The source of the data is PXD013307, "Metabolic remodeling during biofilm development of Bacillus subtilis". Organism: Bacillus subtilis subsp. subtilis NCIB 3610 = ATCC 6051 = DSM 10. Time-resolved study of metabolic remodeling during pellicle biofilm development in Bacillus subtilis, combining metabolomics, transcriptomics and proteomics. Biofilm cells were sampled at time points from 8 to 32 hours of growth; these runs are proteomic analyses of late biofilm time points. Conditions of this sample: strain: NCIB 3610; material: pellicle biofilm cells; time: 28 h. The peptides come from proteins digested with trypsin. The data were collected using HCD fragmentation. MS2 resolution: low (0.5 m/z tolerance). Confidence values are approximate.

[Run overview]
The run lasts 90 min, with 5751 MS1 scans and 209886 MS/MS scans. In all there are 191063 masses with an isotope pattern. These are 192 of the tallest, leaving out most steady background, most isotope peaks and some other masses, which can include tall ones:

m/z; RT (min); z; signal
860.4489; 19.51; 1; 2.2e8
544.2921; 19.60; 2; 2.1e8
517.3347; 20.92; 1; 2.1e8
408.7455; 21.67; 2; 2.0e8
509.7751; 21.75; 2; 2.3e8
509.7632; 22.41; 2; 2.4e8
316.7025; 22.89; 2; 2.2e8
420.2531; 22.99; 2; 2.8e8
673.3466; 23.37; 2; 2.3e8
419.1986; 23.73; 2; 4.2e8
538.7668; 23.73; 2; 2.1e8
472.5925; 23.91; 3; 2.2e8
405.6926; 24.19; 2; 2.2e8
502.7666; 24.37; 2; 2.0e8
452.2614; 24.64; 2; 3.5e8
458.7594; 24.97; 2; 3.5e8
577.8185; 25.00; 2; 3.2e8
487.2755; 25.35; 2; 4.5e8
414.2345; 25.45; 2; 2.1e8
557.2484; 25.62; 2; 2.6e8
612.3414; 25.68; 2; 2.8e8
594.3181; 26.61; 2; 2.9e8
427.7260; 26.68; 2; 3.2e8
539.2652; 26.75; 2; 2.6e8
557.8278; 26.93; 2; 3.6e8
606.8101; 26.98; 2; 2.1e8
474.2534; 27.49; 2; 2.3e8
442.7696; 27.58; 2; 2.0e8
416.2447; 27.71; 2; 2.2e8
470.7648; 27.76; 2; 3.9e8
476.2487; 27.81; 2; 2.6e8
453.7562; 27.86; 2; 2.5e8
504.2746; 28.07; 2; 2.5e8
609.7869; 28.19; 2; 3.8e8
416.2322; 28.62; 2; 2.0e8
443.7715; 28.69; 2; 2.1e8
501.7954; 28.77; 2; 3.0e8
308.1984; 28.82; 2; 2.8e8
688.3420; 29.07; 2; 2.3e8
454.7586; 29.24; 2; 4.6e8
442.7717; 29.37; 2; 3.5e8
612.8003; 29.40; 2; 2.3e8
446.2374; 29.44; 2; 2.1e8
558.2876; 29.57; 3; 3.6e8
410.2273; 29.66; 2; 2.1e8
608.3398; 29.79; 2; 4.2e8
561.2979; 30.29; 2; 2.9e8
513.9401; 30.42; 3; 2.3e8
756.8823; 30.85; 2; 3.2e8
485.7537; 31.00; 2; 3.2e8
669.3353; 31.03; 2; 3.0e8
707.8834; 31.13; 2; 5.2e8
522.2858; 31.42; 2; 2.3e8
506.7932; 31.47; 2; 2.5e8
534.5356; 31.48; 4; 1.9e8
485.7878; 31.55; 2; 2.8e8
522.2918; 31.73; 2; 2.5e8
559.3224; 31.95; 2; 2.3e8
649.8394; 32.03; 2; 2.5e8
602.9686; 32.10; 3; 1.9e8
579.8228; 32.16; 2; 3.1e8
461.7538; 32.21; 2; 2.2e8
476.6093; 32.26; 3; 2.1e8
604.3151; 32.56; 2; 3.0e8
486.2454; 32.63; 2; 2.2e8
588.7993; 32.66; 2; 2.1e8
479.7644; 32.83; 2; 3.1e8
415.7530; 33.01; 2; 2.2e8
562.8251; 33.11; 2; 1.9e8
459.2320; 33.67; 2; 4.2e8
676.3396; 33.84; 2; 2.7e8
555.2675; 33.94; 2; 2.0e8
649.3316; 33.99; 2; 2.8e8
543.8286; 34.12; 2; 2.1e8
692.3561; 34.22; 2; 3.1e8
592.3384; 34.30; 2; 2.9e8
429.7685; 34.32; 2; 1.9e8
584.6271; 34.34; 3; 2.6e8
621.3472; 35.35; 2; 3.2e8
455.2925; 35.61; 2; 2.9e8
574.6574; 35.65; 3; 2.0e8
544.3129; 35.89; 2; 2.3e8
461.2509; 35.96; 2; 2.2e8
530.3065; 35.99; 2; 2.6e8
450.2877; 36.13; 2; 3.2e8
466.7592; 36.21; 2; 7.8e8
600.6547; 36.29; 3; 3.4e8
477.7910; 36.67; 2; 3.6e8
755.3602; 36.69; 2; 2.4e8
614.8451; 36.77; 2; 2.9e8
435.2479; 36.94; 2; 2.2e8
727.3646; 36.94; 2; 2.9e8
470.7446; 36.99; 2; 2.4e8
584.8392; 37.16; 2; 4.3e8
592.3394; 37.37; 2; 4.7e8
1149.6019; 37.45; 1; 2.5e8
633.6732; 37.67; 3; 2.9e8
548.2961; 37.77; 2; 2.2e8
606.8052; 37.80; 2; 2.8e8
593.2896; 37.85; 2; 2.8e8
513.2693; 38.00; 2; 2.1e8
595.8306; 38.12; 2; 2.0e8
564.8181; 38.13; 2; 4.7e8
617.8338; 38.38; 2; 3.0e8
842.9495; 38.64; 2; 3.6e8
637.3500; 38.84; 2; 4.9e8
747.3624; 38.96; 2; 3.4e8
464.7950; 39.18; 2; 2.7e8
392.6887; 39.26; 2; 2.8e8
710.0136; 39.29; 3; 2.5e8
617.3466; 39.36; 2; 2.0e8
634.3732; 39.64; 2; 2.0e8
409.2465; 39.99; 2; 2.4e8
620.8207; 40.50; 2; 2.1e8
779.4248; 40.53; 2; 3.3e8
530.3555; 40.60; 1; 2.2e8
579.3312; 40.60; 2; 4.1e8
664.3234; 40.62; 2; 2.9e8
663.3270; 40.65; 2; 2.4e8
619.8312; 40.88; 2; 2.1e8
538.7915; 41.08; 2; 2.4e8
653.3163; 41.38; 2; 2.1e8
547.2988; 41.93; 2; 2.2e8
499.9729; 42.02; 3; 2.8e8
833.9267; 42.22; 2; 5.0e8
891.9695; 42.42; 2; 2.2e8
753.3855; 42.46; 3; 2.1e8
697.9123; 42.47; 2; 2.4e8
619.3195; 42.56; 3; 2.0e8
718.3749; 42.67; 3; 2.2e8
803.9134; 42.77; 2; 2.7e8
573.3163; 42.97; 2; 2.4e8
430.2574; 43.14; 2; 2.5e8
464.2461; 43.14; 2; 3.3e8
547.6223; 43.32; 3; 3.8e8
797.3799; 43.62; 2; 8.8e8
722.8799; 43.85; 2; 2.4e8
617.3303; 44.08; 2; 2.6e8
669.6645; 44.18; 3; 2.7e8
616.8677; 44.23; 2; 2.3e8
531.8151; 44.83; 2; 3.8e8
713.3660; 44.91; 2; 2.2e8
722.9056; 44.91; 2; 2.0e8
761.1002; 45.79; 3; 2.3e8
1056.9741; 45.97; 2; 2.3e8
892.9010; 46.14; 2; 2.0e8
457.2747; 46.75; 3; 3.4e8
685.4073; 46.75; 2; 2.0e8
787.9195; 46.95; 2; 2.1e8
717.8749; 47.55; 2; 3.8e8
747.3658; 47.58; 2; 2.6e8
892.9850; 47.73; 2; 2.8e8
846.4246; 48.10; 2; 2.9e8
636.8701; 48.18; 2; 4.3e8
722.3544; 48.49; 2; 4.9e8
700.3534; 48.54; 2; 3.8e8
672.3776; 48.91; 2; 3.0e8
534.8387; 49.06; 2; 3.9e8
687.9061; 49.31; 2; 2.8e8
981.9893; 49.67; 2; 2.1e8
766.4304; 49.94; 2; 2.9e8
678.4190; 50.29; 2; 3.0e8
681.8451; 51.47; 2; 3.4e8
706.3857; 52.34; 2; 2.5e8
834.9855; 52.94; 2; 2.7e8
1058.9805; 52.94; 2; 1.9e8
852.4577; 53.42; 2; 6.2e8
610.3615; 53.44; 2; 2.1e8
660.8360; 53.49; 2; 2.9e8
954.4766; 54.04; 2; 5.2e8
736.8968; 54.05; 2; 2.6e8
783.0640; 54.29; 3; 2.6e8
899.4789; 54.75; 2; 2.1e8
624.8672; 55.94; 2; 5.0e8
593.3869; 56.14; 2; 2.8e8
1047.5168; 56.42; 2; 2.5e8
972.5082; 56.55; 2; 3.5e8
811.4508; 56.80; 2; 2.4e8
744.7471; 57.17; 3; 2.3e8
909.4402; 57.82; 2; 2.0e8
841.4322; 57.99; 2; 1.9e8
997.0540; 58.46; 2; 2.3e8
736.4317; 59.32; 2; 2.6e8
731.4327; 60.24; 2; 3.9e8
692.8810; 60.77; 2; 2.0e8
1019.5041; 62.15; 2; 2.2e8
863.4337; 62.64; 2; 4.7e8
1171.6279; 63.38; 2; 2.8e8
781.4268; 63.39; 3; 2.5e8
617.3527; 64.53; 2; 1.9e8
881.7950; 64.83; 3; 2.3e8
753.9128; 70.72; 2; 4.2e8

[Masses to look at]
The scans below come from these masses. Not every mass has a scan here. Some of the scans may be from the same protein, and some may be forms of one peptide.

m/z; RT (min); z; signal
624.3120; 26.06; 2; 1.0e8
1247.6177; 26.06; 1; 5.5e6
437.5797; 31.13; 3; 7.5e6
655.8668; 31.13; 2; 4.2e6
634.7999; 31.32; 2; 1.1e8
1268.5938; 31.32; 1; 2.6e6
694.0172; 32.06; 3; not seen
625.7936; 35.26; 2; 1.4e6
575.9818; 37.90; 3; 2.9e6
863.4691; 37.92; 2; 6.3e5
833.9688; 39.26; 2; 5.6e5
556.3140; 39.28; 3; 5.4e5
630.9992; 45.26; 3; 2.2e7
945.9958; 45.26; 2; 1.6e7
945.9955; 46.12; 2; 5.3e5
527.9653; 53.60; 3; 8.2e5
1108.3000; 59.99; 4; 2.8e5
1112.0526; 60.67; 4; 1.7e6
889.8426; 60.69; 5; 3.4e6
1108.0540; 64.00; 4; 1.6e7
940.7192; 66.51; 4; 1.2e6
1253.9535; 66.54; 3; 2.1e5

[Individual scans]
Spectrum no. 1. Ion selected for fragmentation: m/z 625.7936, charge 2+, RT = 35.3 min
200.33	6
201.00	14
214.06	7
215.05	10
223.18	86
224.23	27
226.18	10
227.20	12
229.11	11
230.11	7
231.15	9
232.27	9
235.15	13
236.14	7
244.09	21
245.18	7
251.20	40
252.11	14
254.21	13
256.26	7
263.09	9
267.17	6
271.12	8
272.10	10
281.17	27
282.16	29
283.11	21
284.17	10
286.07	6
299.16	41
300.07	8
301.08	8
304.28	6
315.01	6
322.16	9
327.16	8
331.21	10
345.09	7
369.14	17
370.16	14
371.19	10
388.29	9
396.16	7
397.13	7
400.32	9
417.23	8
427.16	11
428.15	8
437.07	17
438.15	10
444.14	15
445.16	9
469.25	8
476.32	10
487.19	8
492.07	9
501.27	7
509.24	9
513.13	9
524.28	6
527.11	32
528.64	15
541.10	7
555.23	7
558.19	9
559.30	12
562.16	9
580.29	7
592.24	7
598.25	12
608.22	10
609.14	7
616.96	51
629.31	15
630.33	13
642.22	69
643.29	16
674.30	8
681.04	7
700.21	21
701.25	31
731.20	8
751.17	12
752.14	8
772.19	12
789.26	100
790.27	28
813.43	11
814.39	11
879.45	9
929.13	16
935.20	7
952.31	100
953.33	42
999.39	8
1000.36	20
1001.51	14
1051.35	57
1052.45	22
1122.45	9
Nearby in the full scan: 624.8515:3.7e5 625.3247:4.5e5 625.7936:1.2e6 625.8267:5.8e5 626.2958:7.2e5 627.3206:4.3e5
Peaks accounted for: y5 at 527.11, y6 at 642.22, y7 at 789.26, y8 at 952.31, y9 at 1051.35, y10 at 1122.45, b3 at 299.16, y2-H2O at 214.06, y2-NH3 at 215.05, y4-NH3 at 427.16, b3-H2O at 281.17, b3-NH3 at 282.16, b5-NH3 at 592.24, a3 at 271.12, y4 or b4-H2O at 444.14, parent-H2O²⁺ at 616.96, y6 isotope at 643.29, y8 isotope at 953.33, y9 isotope at 1052.45
Assignment: QAVYFDT(-h2o)PDGR
Chance of being right: 0.85
Other candidates: none
Source protein: Aerobic glycerol-3-phosphate dehydrogenase (glpD, P18158)

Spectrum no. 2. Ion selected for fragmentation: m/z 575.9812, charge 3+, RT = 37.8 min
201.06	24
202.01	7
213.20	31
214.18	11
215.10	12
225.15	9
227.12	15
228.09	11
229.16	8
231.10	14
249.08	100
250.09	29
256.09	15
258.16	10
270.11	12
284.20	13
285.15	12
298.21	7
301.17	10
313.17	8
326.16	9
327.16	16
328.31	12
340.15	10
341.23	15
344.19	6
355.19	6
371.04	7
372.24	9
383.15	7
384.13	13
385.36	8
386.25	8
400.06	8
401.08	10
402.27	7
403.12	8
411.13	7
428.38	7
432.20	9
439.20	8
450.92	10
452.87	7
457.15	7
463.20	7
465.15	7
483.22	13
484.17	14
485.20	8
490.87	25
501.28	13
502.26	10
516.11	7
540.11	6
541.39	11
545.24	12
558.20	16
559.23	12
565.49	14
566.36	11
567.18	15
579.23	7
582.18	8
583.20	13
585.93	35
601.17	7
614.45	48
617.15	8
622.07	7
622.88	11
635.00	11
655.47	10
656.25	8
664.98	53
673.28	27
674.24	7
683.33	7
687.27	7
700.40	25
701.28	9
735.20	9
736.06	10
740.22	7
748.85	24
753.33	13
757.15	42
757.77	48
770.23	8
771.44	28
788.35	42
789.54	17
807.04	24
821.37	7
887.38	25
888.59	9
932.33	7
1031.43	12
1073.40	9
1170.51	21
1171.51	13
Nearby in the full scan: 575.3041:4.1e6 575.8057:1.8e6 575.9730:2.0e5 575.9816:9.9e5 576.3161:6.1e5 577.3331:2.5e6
Peaks accounted for: y3 at 432.20, y4 at 545.24, y5 at 673.28, y6 at 788.35, y7 at 887.38, y8 at 1073.40, y9 at 1170.51, y9²⁺ at 585.93, y10²⁺ at 614.45, y11²⁺ at 664.98, y12²⁺ at 700.40, y13²⁺ at 757.77, y14²⁺ at 807.04, b2 at 213.20, b3 at 327.16, b8-H2O at 821.37, b8-H2O²⁺ at 411.13, y5 isotope at 674.24, y6 isotope at 789.54, y9 isotope at 1171.51
Assignment: IVNATGPWVDQLREK
Chance of being right: 0.99
Other candidates: none
Source protein: Aerobic glycerol-3-phosphate dehydrogenase (glpD, P18158)

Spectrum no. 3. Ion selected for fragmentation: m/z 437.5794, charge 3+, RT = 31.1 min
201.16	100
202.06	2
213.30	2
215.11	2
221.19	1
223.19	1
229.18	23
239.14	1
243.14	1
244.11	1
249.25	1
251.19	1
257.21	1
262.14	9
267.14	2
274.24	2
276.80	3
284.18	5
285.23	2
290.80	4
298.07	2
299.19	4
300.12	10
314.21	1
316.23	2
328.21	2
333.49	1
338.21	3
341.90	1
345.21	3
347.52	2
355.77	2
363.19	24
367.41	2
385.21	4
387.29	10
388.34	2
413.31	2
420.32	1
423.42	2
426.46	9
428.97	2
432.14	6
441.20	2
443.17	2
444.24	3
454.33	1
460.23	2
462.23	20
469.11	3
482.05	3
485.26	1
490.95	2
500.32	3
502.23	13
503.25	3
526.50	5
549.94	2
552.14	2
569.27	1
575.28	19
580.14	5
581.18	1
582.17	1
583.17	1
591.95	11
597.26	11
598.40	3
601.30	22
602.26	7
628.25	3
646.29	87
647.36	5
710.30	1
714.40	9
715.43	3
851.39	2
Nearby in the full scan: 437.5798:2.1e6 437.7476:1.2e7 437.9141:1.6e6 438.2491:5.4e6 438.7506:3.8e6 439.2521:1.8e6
Peaks accounted for: y3 at 387.29, y4 at 502.23, y5 at 601.30, y6 at 714.40, y7²⁺ at 426.46, y10²⁺ at 591.95, b4 at 460.23, b5 at 597.26, b5²⁺ at 299.19, b4-NH3 at 443.17, y3 isotope at 388.34, y4 isotope at 503.25, b5 isotope at 598.40, y5 isotope at 602.26, y6 isotope at 715.43
Assignment: KMAEHIVDLVR
Chance of being right: 0.99
Other candidates: none
Source protein: Aerobic glycerol-3-phosphate dehydrogenase (glpD, P18158)

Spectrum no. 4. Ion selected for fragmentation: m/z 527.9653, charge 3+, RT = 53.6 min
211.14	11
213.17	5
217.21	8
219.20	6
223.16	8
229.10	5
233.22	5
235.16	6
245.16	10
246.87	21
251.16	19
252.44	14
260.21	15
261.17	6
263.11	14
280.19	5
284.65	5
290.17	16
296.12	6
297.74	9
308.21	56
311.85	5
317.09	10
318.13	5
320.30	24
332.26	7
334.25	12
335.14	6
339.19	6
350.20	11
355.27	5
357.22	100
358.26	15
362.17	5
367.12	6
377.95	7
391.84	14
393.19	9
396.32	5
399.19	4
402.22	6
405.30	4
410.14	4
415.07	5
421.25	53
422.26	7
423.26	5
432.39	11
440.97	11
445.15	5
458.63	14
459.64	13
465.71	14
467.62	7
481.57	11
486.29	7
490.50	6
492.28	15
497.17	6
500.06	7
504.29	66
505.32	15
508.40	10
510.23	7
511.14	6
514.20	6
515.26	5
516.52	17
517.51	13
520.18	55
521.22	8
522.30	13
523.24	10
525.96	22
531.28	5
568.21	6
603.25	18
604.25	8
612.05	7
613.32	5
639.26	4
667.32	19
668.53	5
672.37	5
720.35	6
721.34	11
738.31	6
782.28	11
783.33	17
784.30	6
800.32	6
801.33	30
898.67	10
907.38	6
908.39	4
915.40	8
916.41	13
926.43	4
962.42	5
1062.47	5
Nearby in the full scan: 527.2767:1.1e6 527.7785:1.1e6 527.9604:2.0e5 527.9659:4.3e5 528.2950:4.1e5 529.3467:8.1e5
Peaks accounted for: y2 at 260.21, y3 at 357.22, y4 at 504.29, y5 at 603.25, y6 at 672.37, y8 at 915.40, y9 at 1062.47, b3 at 308.21, b4 at 421.25, b4²⁺ at 211.14, b5 at 520.18, b6 at 667.32, b6²⁺ at 334.25, b11²⁺ at 613.32, y3-H2O at 339.19, y4-H2O at 486.29, b3-H2O at 290.17, a3 at 280.19, a4 at 393.19, a5 at 492.28, b7²⁺ or y7-H2O²⁺ at 391.84, y3 isotope at 358.26, b4 isotope at 422.26, y4 isotope at 505.32, b5 isotope at 521.22
Assignment: GIHLVFDQS(-h2o)VFPLK
Chance of being right: 0.85
Other candidates: none
Source protein: Aerobic glycerol-3-phosphate dehydrogenase (glpD, P18158)

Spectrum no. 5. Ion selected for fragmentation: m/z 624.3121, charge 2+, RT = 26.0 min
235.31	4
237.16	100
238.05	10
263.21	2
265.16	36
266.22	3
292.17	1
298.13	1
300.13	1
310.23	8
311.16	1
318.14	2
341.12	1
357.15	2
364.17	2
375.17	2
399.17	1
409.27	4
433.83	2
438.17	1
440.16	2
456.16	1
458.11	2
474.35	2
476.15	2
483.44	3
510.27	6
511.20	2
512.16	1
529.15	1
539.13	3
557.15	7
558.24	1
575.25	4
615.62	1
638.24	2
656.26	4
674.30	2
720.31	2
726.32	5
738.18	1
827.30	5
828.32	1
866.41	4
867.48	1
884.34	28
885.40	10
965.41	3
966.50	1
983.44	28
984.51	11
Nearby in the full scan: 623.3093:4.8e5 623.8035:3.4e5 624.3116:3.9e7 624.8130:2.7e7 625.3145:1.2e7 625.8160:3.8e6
Peaks accounted for: y2 at 310.23, y3 at 409.27, y4 at 510.27, y6 at 726.32, y7 at 827.30, y8 at 884.34, y9 at 983.44, b2 at 265.16, b3 at 364.17, y8-H2O at 866.41, y8-H2O²⁺ at 433.83, y9-H2O at 965.41, a2 at 237.16, y4 isotope at 511.20, y7 isotope at 828.32, y8 isotope at 885.40, y9 isotope at 984.51
Assignment: TYVGTTDTVYK
Chance of being right: 0.99
Other candidates: none
Source protein: Aerobic glycerol-3-phosphate dehydrogenase (glpD, P18158)

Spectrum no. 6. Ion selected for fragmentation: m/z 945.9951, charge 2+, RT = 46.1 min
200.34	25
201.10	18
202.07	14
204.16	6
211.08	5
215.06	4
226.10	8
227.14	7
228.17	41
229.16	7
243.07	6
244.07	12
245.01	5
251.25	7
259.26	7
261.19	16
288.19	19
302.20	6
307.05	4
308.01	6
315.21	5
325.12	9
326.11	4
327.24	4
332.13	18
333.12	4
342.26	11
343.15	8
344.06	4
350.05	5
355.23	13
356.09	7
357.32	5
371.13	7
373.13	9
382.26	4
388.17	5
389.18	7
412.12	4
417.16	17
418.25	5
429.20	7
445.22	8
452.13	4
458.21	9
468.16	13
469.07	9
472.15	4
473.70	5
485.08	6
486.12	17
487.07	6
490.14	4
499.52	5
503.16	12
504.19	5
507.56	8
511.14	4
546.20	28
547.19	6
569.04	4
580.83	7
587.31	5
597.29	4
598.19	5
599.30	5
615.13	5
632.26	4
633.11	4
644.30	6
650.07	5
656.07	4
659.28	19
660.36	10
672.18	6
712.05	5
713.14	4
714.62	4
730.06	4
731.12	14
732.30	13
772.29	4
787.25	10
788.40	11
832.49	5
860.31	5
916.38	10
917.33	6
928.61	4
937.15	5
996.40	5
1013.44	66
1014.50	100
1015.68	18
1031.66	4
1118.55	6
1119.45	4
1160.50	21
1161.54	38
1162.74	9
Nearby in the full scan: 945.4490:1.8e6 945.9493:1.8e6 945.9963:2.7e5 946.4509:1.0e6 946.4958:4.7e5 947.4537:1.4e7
Peaks accounted for: y2 at 204.16, y3 at 261.19, y4 at 332.13, y5 at 445.22, y6 at 546.20, y7 at 659.28, y8 at 772.29, y10 at 916.38, y12 at 1118.55, b2 at 244.07, b3 at 373.13, b4 at 486.12, b5 at 672.18, b7 at 860.31, y3-H2O at 243.07, y11-H2O at 1013.44, y11-NH3 at 1014.50, b2-H2O at 226.10, b4-H2O at 468.16, a4 at 458.21, a5 at 644.30, b4 isotope at 487.07, y6 isotope at 547.19, y7 isotope at 660.36, y10 isotope at 917.33, y11-NH3 isotope at 1015.68
Assignment: KDEIWTSDSGLITIAGGK
Chance of being right: 0.99
Other candidates: none
Source protein: Aerobic glycerol-3-phosphate dehydrogenase (glpD, P18158)

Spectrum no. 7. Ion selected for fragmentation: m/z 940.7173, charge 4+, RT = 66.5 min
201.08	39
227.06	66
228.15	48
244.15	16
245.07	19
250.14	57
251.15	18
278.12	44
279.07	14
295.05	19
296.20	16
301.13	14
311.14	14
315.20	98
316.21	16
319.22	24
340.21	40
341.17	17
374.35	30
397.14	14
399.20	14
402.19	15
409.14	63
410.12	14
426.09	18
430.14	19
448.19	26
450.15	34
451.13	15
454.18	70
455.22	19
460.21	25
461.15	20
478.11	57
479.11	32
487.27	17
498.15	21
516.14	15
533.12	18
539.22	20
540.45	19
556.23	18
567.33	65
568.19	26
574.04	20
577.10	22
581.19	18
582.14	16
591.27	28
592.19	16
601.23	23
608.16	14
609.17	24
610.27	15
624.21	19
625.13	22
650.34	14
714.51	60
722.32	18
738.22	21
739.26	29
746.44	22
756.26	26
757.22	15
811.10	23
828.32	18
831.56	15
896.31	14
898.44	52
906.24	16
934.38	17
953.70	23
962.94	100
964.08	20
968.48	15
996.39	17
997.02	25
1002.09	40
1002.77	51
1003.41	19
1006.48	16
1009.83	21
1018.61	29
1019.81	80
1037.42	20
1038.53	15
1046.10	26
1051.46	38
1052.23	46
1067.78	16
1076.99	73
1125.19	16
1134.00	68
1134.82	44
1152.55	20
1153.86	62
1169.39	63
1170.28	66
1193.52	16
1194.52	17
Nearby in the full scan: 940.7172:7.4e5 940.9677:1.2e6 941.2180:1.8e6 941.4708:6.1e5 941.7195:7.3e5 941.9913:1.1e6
Peaks accounted for: y3 at 319.22, y4 at 448.19, y5 at 577.10, y6 at 714.51, y9 at 1037.42, y10 at 1193.52, y14²⁺ at 811.10, y16²⁺ at 898.44, y17²⁺ at 962.94, y19²⁺ at 1076.99, y20²⁺ at 1134.00, y21²⁺ at 1169.39, y28³⁺ at 1051.46, b2 at 201.08, b3 at 315.20, b4 at 478.11, b5 at 609.17, y2-H2O at 244.15, y2-NH3 at 245.07, y3-H2O at 301.13, b4-H2O at 460.21, b5-H2O at 591.27, b6-NH3 at 739.26, b6 or y20³⁺ at 756.26, y9 isotope at 1038.53
Assignment: SINYMFPELNITANDIESSWAGLRPLIHEEGKD
Chance of being right: 0.99
Other candidates: none
Source protein: Aerobic glycerol-3-phosphate dehydrogenase (glpD, P18158)

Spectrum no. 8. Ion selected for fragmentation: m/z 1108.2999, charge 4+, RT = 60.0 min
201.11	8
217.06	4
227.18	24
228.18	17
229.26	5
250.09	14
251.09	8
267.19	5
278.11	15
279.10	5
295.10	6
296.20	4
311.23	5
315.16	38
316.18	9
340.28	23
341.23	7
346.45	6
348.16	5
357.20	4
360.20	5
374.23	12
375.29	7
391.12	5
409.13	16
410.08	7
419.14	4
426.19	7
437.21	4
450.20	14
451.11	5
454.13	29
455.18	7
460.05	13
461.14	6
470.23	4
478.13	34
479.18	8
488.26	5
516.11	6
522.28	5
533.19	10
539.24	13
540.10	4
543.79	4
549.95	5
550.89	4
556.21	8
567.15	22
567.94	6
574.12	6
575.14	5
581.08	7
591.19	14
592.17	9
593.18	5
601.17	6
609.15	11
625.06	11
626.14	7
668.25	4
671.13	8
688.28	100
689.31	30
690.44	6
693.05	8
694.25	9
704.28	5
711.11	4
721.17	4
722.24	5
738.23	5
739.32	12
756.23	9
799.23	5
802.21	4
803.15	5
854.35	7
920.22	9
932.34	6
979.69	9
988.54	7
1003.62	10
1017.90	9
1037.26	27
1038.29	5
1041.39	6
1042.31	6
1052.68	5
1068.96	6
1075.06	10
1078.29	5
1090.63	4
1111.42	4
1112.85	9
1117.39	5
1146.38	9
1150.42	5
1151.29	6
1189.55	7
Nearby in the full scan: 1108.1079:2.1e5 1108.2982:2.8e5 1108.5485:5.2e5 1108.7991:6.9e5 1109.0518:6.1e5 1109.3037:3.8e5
Peaks accounted for: y5 at 591.19, y6 at 688.28, y10 at 1117.39, y19²⁺ at 1052.68, b2 at 201.11, b3 at 315.16, b4 at 478.13, b5 at 609.15, b6 at 756.23, b4-H2O at 460.05, b6-H2O at 738.23, b4 isotope at 479.18, y6 isotope at 689.31
Assignment: SINYMFPELNITANDIESSWAGLRPLIHEEGKDPSEISR via the M+1 peak
Chance of being right: 0.30
Other candidates: SINYMFPELN(deam)ITANDIESSWAGLRPLIHEEGKDPSEISR, probability 0.20; SINYMFPELNITAN(deam)DIESSWAGLRPLIHEEGKDPSEISR, probability 0.20; SINYMFPELNITANDIESSWAGLR(cit)PLIHEEGKDPSEISR, probability 0.05
Source protein: Aerobic glycerol-3-phosphate dehydrogenase (glpD, P18158), if the peptide is right

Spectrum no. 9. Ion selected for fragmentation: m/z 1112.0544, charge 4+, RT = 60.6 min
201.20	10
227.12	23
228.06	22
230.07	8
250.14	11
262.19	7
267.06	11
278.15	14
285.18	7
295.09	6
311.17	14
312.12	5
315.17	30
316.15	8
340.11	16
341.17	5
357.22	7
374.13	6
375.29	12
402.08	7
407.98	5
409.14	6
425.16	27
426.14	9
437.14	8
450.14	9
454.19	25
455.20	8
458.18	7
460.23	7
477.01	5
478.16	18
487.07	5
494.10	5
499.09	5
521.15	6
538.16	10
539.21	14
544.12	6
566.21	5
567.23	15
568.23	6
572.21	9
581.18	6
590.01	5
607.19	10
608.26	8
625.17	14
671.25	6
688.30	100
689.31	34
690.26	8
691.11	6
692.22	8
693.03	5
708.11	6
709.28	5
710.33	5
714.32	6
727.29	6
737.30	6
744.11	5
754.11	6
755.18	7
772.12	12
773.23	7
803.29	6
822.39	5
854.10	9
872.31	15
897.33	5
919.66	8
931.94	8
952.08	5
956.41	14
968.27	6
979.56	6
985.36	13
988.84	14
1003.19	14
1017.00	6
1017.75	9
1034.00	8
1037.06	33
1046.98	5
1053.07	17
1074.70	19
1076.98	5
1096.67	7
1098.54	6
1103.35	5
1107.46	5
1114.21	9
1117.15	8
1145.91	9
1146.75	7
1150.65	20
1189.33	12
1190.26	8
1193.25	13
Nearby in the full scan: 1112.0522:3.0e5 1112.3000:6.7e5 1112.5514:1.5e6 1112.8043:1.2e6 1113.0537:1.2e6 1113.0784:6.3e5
Relative to scan 7, the neutral mass is about 685.35 Da heavier. Recurring here: scan 7's b2, b3 and b4.
Peaks accounted for: y2 at 262.19, y3 at 375.29, y6 at 688.30, y7 at 803.29, y15²⁺ at 854.10, y16²⁺ at 931.94, y18²⁺ at 1017.00, y20²⁺ at 1145.91, y21²⁺ at 1189.33, b2 at 201.20, b3 at 315.17, b4 at 478.16, b5 at 625.17, y3-H2O at 357.22, y6-NH3 at 671.25, b4-H2O at 460.23, b5-H2O at 607.19, a4 at 450.14, y6 isotope at 689.31
Assignment: SINYM(ox)FPELNITANDIESSWAGLRPLIHEEGKDPSEISR
Chance of being right: 0.99
Other candidates: none
Source protein: Aerobic glycerol-3-phosphate dehydrogenase (glpD, P18158)

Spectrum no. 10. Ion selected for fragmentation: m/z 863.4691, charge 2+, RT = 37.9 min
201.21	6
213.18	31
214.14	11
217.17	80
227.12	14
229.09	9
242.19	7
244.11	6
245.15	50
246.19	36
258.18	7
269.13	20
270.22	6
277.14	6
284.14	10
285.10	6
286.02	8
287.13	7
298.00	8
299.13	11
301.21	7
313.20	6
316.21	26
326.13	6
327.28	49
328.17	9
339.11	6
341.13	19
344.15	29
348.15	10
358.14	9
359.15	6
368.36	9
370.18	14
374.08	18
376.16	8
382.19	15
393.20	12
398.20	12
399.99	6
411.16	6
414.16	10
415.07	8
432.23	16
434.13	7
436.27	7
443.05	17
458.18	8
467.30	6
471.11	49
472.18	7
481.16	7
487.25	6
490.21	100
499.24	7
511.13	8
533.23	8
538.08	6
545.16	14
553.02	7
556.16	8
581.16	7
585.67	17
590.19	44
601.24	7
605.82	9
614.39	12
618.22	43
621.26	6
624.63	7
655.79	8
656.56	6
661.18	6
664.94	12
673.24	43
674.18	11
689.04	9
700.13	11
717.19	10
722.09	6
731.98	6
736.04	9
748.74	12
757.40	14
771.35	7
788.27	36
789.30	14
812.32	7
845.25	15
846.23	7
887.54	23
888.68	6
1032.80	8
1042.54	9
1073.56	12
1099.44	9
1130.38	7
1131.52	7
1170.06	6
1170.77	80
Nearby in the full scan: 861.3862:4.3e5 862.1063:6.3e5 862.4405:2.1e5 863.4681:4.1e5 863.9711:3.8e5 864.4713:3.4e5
The same neutral mass as scan 2, in a different charge state and at about the same time. The peaks in common include scan 2's y5, y6, y7, y8, y9, y10²⁺, y11²⁺ and y13²⁺.
Peaks accounted for: y3 at 432.23, y4 at 545.16, y5 at 673.24, y6 at 788.27, y7 at 887.54, y8 at 1073.56, y9 at 1170.77, y10²⁺ at 614.39, y11²⁺ at 664.94, y13²⁺ at 757.40, b2 at 213.18, b3 at 327.28, b4 at 398.20, b5 at 499.24, y2-H2O at 258.18, y6-NH3 at 771.35, b5-H2O at 481.16, a3 at 299.13, a4 at 370.18, y5 isotope at 674.18, y6 isotope at 789.30, y7 isotope at 888.68
Assignment: IVNATGPWVDQLREK
Chance of being right: 0.99
Other candidates: none
Source protein: Aerobic glycerol-3-phosphate dehydrogenase (glpD, P18158)

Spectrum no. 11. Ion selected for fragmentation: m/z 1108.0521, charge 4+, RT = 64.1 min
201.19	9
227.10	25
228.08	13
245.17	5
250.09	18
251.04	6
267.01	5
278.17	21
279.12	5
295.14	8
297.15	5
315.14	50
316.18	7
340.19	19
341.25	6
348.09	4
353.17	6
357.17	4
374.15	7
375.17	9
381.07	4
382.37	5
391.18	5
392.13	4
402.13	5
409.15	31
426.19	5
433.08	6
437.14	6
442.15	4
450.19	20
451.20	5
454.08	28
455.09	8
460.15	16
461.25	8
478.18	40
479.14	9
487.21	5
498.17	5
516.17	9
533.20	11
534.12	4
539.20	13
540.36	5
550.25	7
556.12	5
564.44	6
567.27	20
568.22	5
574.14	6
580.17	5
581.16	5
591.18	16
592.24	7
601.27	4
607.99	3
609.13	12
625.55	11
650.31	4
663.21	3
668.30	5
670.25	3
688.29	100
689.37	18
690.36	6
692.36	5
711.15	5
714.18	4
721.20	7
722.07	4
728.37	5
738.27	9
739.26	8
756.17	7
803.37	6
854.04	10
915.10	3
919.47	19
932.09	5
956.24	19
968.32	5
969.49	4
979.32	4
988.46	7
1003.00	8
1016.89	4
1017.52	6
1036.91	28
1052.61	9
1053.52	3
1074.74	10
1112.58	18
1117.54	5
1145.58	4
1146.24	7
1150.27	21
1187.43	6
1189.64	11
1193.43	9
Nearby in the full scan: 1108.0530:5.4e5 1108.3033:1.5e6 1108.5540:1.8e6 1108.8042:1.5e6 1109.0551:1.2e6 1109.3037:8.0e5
Relative to scan 9, the neutral mass is about 16.01 Da lighter. The peaks in common include that scan's b2, b3, b4, y3, y6, y7, y15²⁺ and y20²⁺. Shifted by that mass: that scan's b5 to 609.13.
Peaks accounted for: y3 at 375.17, y6 at 688.29, y7 at 803.37, y9 at 988.46, y10 at 1117.54, y15²⁺ at 854.04, y19²⁺ at 1052.61, y20²⁺ at 1145.58, b2 at 201.19, b3 at 315.14, b4 at 478.18, b5 at 609.13, y3-H2O at 357.17, y4-NH3 at 487.21, y6-H2O at 670.25, b4-H2O at 460.15, b6-H2O at 738.27, a4 at 450.19, y5 or b5-H2O at 591.18, b4 isotope at 479.14, y6 isotope at 689.37
Assignment: SINYMFPELNITANDIESSWAGLRPLIHEEGKDPSEISR
Chance of being right: 0.99
Other candidates: none
Source protein: Aerobic glycerol-3-phosphate dehydrogenase (glpD, P18158)

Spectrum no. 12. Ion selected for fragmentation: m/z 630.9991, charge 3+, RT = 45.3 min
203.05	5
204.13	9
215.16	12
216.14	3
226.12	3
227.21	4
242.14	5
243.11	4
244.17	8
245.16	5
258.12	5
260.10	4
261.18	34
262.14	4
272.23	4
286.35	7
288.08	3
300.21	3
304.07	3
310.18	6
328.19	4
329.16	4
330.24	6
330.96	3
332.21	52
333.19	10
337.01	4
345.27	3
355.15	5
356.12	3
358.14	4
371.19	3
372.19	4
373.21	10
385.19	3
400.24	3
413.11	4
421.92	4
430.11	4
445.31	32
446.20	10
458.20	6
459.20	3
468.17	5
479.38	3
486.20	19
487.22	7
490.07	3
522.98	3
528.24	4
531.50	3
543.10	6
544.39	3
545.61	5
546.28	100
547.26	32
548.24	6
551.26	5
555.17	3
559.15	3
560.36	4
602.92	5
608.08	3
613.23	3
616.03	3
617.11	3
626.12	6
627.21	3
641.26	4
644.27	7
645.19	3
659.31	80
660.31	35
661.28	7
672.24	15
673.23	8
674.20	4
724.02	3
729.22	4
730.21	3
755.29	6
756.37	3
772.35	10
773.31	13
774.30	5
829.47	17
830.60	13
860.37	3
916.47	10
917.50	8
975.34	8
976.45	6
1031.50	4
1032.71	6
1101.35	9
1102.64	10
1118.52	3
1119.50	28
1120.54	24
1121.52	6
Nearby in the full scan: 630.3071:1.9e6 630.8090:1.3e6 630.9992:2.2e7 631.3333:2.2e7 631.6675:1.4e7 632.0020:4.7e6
Same neutral mass as scan 6, at another charge. Shared peaks include scan 6's y3, y4, y5, y6, y7, y8, y10 and y12.
Peaks accounted for: y2 at 204.13, y3 at 261.18, y4 at 332.21, y5 at 445.31, y6 at 546.28, y7 at 659.31, y8 at 772.35, y9 at 829.47, y10 at 916.47, y11 at 1031.50, y12 at 1118.52, b3 at 373.21, b4 at 486.20, b5 at 672.24, b6 at 773.31, b7 at 860.37, b8 at 975.34, b10 at 1119.50, y6-H2O at 528.24, b2-H2O at 226.12, b3-H2O at 355.15, b4-H2O at 468.17, b10-H2O at 1101.35, y5 isotope at 446.20, b4 isotope at 487.22, y6 isotope at 547.26, y7 isotope at 660.31, b6 isotope at 774.30, b10 isotope at 1120.54
Assignment: KDEIWTSDSGLITIAGGK
Chance of being right: 0.99
Other candidates: none
Source protein: Aerobic glycerol-3-phosphate dehydrogenase (glpD, P18158)

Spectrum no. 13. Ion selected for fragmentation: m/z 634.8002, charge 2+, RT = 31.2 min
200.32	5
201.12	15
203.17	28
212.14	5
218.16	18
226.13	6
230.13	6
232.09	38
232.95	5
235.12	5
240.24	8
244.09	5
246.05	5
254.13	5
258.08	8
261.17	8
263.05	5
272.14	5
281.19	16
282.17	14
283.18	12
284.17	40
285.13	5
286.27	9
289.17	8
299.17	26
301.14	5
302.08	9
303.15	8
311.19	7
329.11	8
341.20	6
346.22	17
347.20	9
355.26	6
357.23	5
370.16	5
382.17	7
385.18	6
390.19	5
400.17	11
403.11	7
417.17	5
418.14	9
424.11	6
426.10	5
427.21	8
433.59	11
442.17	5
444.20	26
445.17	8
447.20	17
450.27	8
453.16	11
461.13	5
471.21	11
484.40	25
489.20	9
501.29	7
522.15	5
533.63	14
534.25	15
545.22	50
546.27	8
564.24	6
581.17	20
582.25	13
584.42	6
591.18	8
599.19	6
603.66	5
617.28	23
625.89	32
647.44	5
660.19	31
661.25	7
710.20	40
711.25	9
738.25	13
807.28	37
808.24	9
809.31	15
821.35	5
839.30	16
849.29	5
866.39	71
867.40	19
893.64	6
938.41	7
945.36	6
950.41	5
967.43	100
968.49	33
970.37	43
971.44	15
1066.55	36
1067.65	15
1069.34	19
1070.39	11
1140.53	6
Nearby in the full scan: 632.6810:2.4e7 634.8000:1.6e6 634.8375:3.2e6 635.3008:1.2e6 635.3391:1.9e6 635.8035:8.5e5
Against scan 1, this peptide measures about 18.01 Da heavier. Shared peaks include that scan's b3. Moved by the same mass: scan 1's y5 to 545.22, y6 to 660.19, y7 to 807.28, y8 to 970.37, y9 to 1069.34.
Peaks accounted for: y2 at 232.09, y5 at 545.22, y6 at 660.19, y7 at 807.28, y8 at 970.37, y9 at 1069.34, y10 at 1140.53, b3 at 299.17, y3-H2O at 329.11, y4-H2O at 426.10, y4-NH3 at 427.21, b3-H2O at 281.19, b5-H2O at 591.18, y4 or b4-H2O at 444.20, parent-H2O²⁺ at 625.89, y5 isotope at 546.27, y6 isotope at 661.25, y7 isotope at 808.24, y8 isotope at 971.44, y9 isotope at 1070.39
Assignment: QAVYFDTPDGR
Chance of being right: 0.99
Other candidates: none
Source protein: Aerobic glycerol-3-phosphate dehydrogenase (glpD, P18158)

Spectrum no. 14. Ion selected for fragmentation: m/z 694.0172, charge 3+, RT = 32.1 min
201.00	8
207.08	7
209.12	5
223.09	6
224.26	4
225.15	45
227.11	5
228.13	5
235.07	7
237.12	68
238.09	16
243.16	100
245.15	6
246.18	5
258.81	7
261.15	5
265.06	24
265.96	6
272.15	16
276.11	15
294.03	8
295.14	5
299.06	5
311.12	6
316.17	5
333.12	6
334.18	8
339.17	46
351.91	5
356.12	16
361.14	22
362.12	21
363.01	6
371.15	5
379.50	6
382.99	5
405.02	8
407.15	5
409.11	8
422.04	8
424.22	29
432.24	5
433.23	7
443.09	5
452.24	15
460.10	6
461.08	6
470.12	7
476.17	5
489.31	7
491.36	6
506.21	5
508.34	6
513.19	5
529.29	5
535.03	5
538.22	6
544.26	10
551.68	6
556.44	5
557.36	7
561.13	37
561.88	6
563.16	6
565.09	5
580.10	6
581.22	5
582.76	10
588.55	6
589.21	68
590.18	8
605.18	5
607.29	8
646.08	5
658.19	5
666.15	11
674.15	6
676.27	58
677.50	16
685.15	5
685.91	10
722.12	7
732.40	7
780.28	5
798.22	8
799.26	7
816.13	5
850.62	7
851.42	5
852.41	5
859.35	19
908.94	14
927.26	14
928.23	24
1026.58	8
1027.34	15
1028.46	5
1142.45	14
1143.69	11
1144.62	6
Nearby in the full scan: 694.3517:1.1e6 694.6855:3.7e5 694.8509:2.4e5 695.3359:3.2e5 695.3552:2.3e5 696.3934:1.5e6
Peaks accounted for: y2 at 272.15, y3 at 409.11, y4 at 538.22, y9 at 1142.45, y15²⁺ at 859.35, y16²⁺ at 908.94, b2 at 265.06, a2 at 237.12
Assignment: TYVGTTDTVYKEALEHPR
Chance of being right: 0.90
Other candidates: none
Source protein: Aerobic glycerol-3-phosphate dehydrogenase (glpD, P18158)

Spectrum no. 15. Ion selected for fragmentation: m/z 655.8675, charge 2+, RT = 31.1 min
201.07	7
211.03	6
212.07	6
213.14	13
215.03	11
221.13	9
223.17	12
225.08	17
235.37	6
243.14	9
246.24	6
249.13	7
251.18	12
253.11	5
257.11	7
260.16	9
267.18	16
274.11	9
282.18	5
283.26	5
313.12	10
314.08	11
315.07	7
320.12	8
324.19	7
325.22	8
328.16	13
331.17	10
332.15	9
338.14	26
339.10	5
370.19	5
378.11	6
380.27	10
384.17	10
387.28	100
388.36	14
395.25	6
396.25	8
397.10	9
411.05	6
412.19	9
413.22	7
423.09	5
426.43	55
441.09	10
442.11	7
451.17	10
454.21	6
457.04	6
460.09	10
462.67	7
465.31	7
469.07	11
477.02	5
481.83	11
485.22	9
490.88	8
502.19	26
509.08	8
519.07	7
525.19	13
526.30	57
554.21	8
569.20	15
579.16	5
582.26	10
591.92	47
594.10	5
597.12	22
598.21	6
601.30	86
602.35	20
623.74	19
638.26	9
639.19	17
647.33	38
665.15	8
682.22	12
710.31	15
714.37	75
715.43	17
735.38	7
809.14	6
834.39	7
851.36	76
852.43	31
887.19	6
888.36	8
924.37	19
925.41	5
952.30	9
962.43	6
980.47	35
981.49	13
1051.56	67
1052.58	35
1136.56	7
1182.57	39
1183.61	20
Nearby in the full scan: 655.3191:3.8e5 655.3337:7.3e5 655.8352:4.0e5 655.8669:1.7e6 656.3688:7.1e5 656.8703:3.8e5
The same neutral mass as scan 3, at another charge and at about the same time. The peaks in common include that scan's b4, b5, y3, y4, y5, y6, y7²⁺ and y10²⁺.
Peaks accounted for: y2 at 274.11, y3 at 387.28, y4 at 502.19, y5 at 601.30, y6 at 714.37, y7 at 851.36, y7²⁺ at 426.43, y8 at 980.47, y8²⁺ at 490.88, y9 at 1051.56, y9²⁺ at 526.30, y10 at 1182.57, y10²⁺ at 591.92, b2 at 260.16, b3 at 331.17, b4 at 460.09, b5 at 597.12, b6 at 710.31, b8 at 924.37, b10 at 1136.56, y2-NH3 at 257.11, y3-NH3 at 370.19, y4-NH3 at 485.22, y7-NH3 at 834.39, y8-H2O at 962.43, b2-NH3 at 243.14, b3-H2O at 313.12, b3-NH3 at 314.08, b5-H2O at 579.16, a5 or b10²⁺ at 569.20, parent-H2O²⁺ at 647.33, y3 isotope at 388.36, b5 isotope at 598.21, y5 isotope at 602.35, y6 isotope at 715.43, y7 isotope at 852.43, b8 isotope at 925.41, y8 isotope at 981.49, y9 isotope at 1052.58, y10 isotope at 1183.61
Assignment: KMAEHIVDLVR
Chance of being right: 0.99
Other candidates: none
Source protein: Aerobic glycerol-3-phosphate dehydrogenase (glpD, P18158)

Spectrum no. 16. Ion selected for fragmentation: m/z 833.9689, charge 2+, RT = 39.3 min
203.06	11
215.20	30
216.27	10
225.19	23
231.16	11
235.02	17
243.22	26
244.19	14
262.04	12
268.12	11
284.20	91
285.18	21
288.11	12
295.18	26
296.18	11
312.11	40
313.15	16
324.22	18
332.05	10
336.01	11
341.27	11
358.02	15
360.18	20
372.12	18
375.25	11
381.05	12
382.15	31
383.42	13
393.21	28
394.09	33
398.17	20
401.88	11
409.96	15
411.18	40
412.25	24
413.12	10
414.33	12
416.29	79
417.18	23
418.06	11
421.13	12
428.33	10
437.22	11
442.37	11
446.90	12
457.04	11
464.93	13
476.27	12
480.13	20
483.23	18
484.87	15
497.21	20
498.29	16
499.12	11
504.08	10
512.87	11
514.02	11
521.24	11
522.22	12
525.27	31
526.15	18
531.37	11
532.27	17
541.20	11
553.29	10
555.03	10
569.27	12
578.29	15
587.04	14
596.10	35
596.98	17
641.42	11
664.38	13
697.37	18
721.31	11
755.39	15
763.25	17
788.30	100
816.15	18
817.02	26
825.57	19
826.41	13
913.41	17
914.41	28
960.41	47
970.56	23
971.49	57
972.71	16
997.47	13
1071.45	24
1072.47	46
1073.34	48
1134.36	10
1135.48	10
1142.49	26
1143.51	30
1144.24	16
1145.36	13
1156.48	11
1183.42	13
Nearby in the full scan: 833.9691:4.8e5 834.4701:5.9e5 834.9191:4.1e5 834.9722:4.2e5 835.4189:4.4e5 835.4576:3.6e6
Peaks accounted for: y2 at 288.11, y3 at 416.29, y7 at 913.41, y8 at 970.56, y9 at 1071.45, y10 at 1142.49, b2 at 312.11, b3 at 411.18, b4 at 525.27, b5 at 596.10, b6 at 697.37, y3-H2O at 398.17, b2-NH3 at 295.18, b3-H2O at 393.21, b3-NH3 at 394.09, b5-H2O at 578.29, a2 at 284.20, a4 at 497.21, y3 isotope at 417.18, b5 isotope at 596.98
Assignment: K(but)IVNATGPWVDQLR
Chance of being right: 0.90
Other candidates: none
Source protein: Aerobic glycerol-3-phosphate dehydrogenase (glpD, P18158)

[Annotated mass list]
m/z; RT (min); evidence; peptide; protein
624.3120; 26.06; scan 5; TYVGTTDTVYK; glpD
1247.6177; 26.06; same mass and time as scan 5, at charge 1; TYVGTTDTVYK; glpD
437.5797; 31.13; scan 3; KMAEHIVDLVR; glpD
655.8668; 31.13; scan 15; KMAEHIVDLVR; glpD
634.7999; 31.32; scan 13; QAVYFDTPDGR; glpD
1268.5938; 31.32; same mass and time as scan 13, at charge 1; QAVYFDTPDGR; glpD
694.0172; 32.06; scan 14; TYVGTTDTVYKEALEHPR; glpD
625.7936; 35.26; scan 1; QAVYFDT(-h2o)PDGR; glpD
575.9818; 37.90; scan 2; IVNATGPWVDQLREK; glpD
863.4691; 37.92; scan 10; IVNATGPWVDQLREK; glpD
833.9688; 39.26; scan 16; K(but)IVNATGPWVDQLR; glpD
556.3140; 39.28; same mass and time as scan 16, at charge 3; K(but)IVNATGPWVDQLR; glpD
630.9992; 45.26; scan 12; KDEIWTSDSGLITIAGGK; glpD
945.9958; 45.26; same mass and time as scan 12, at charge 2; KDEIWTSDSGLITIAGGK; glpD
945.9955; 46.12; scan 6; KDEIWTSDSGLITIAGGK; glpD
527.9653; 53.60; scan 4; GIHLVFDQS(-h2o)VFPLK; glpD
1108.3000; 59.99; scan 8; SINYMFPELNITANDIESSWAGLRPLIHEEGKDPSEISR via the M+1 peak (only a guess); glpD, if the peptide is right
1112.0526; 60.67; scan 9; SINYM(ox)FPELNITANDIESSWAGLRPLIHEEGKDPSEISR; glpD
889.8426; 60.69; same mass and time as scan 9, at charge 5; SINYM(ox)FPELNITANDIESSWAGLRPLIHEEGKDPSEISR; glpD
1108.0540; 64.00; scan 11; SINYMFPELNITANDIESSWAGLRPLIHEEGKDPSEISR; glpD
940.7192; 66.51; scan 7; SINYMFPELNITANDIESSWAGLRPLIHEEGKD; glpD
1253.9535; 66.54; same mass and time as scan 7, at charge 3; SINYMFPELNITANDIESSWAGLRPLIHEEGKD; glpD

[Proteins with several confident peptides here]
- Scans 1, 2, 3, 4, 5, 6, 7, 9, 10, 11, 12, 13, 14, 15 and 16: 10 peptides of Aerobic glycerol-3-phosphate dehydrogenase (glpD, P18158). These scans cover residues 227-242, 256-280, 291-308, 320-376 and 382-392 of its 555 residues. Scan 8 may belong here too.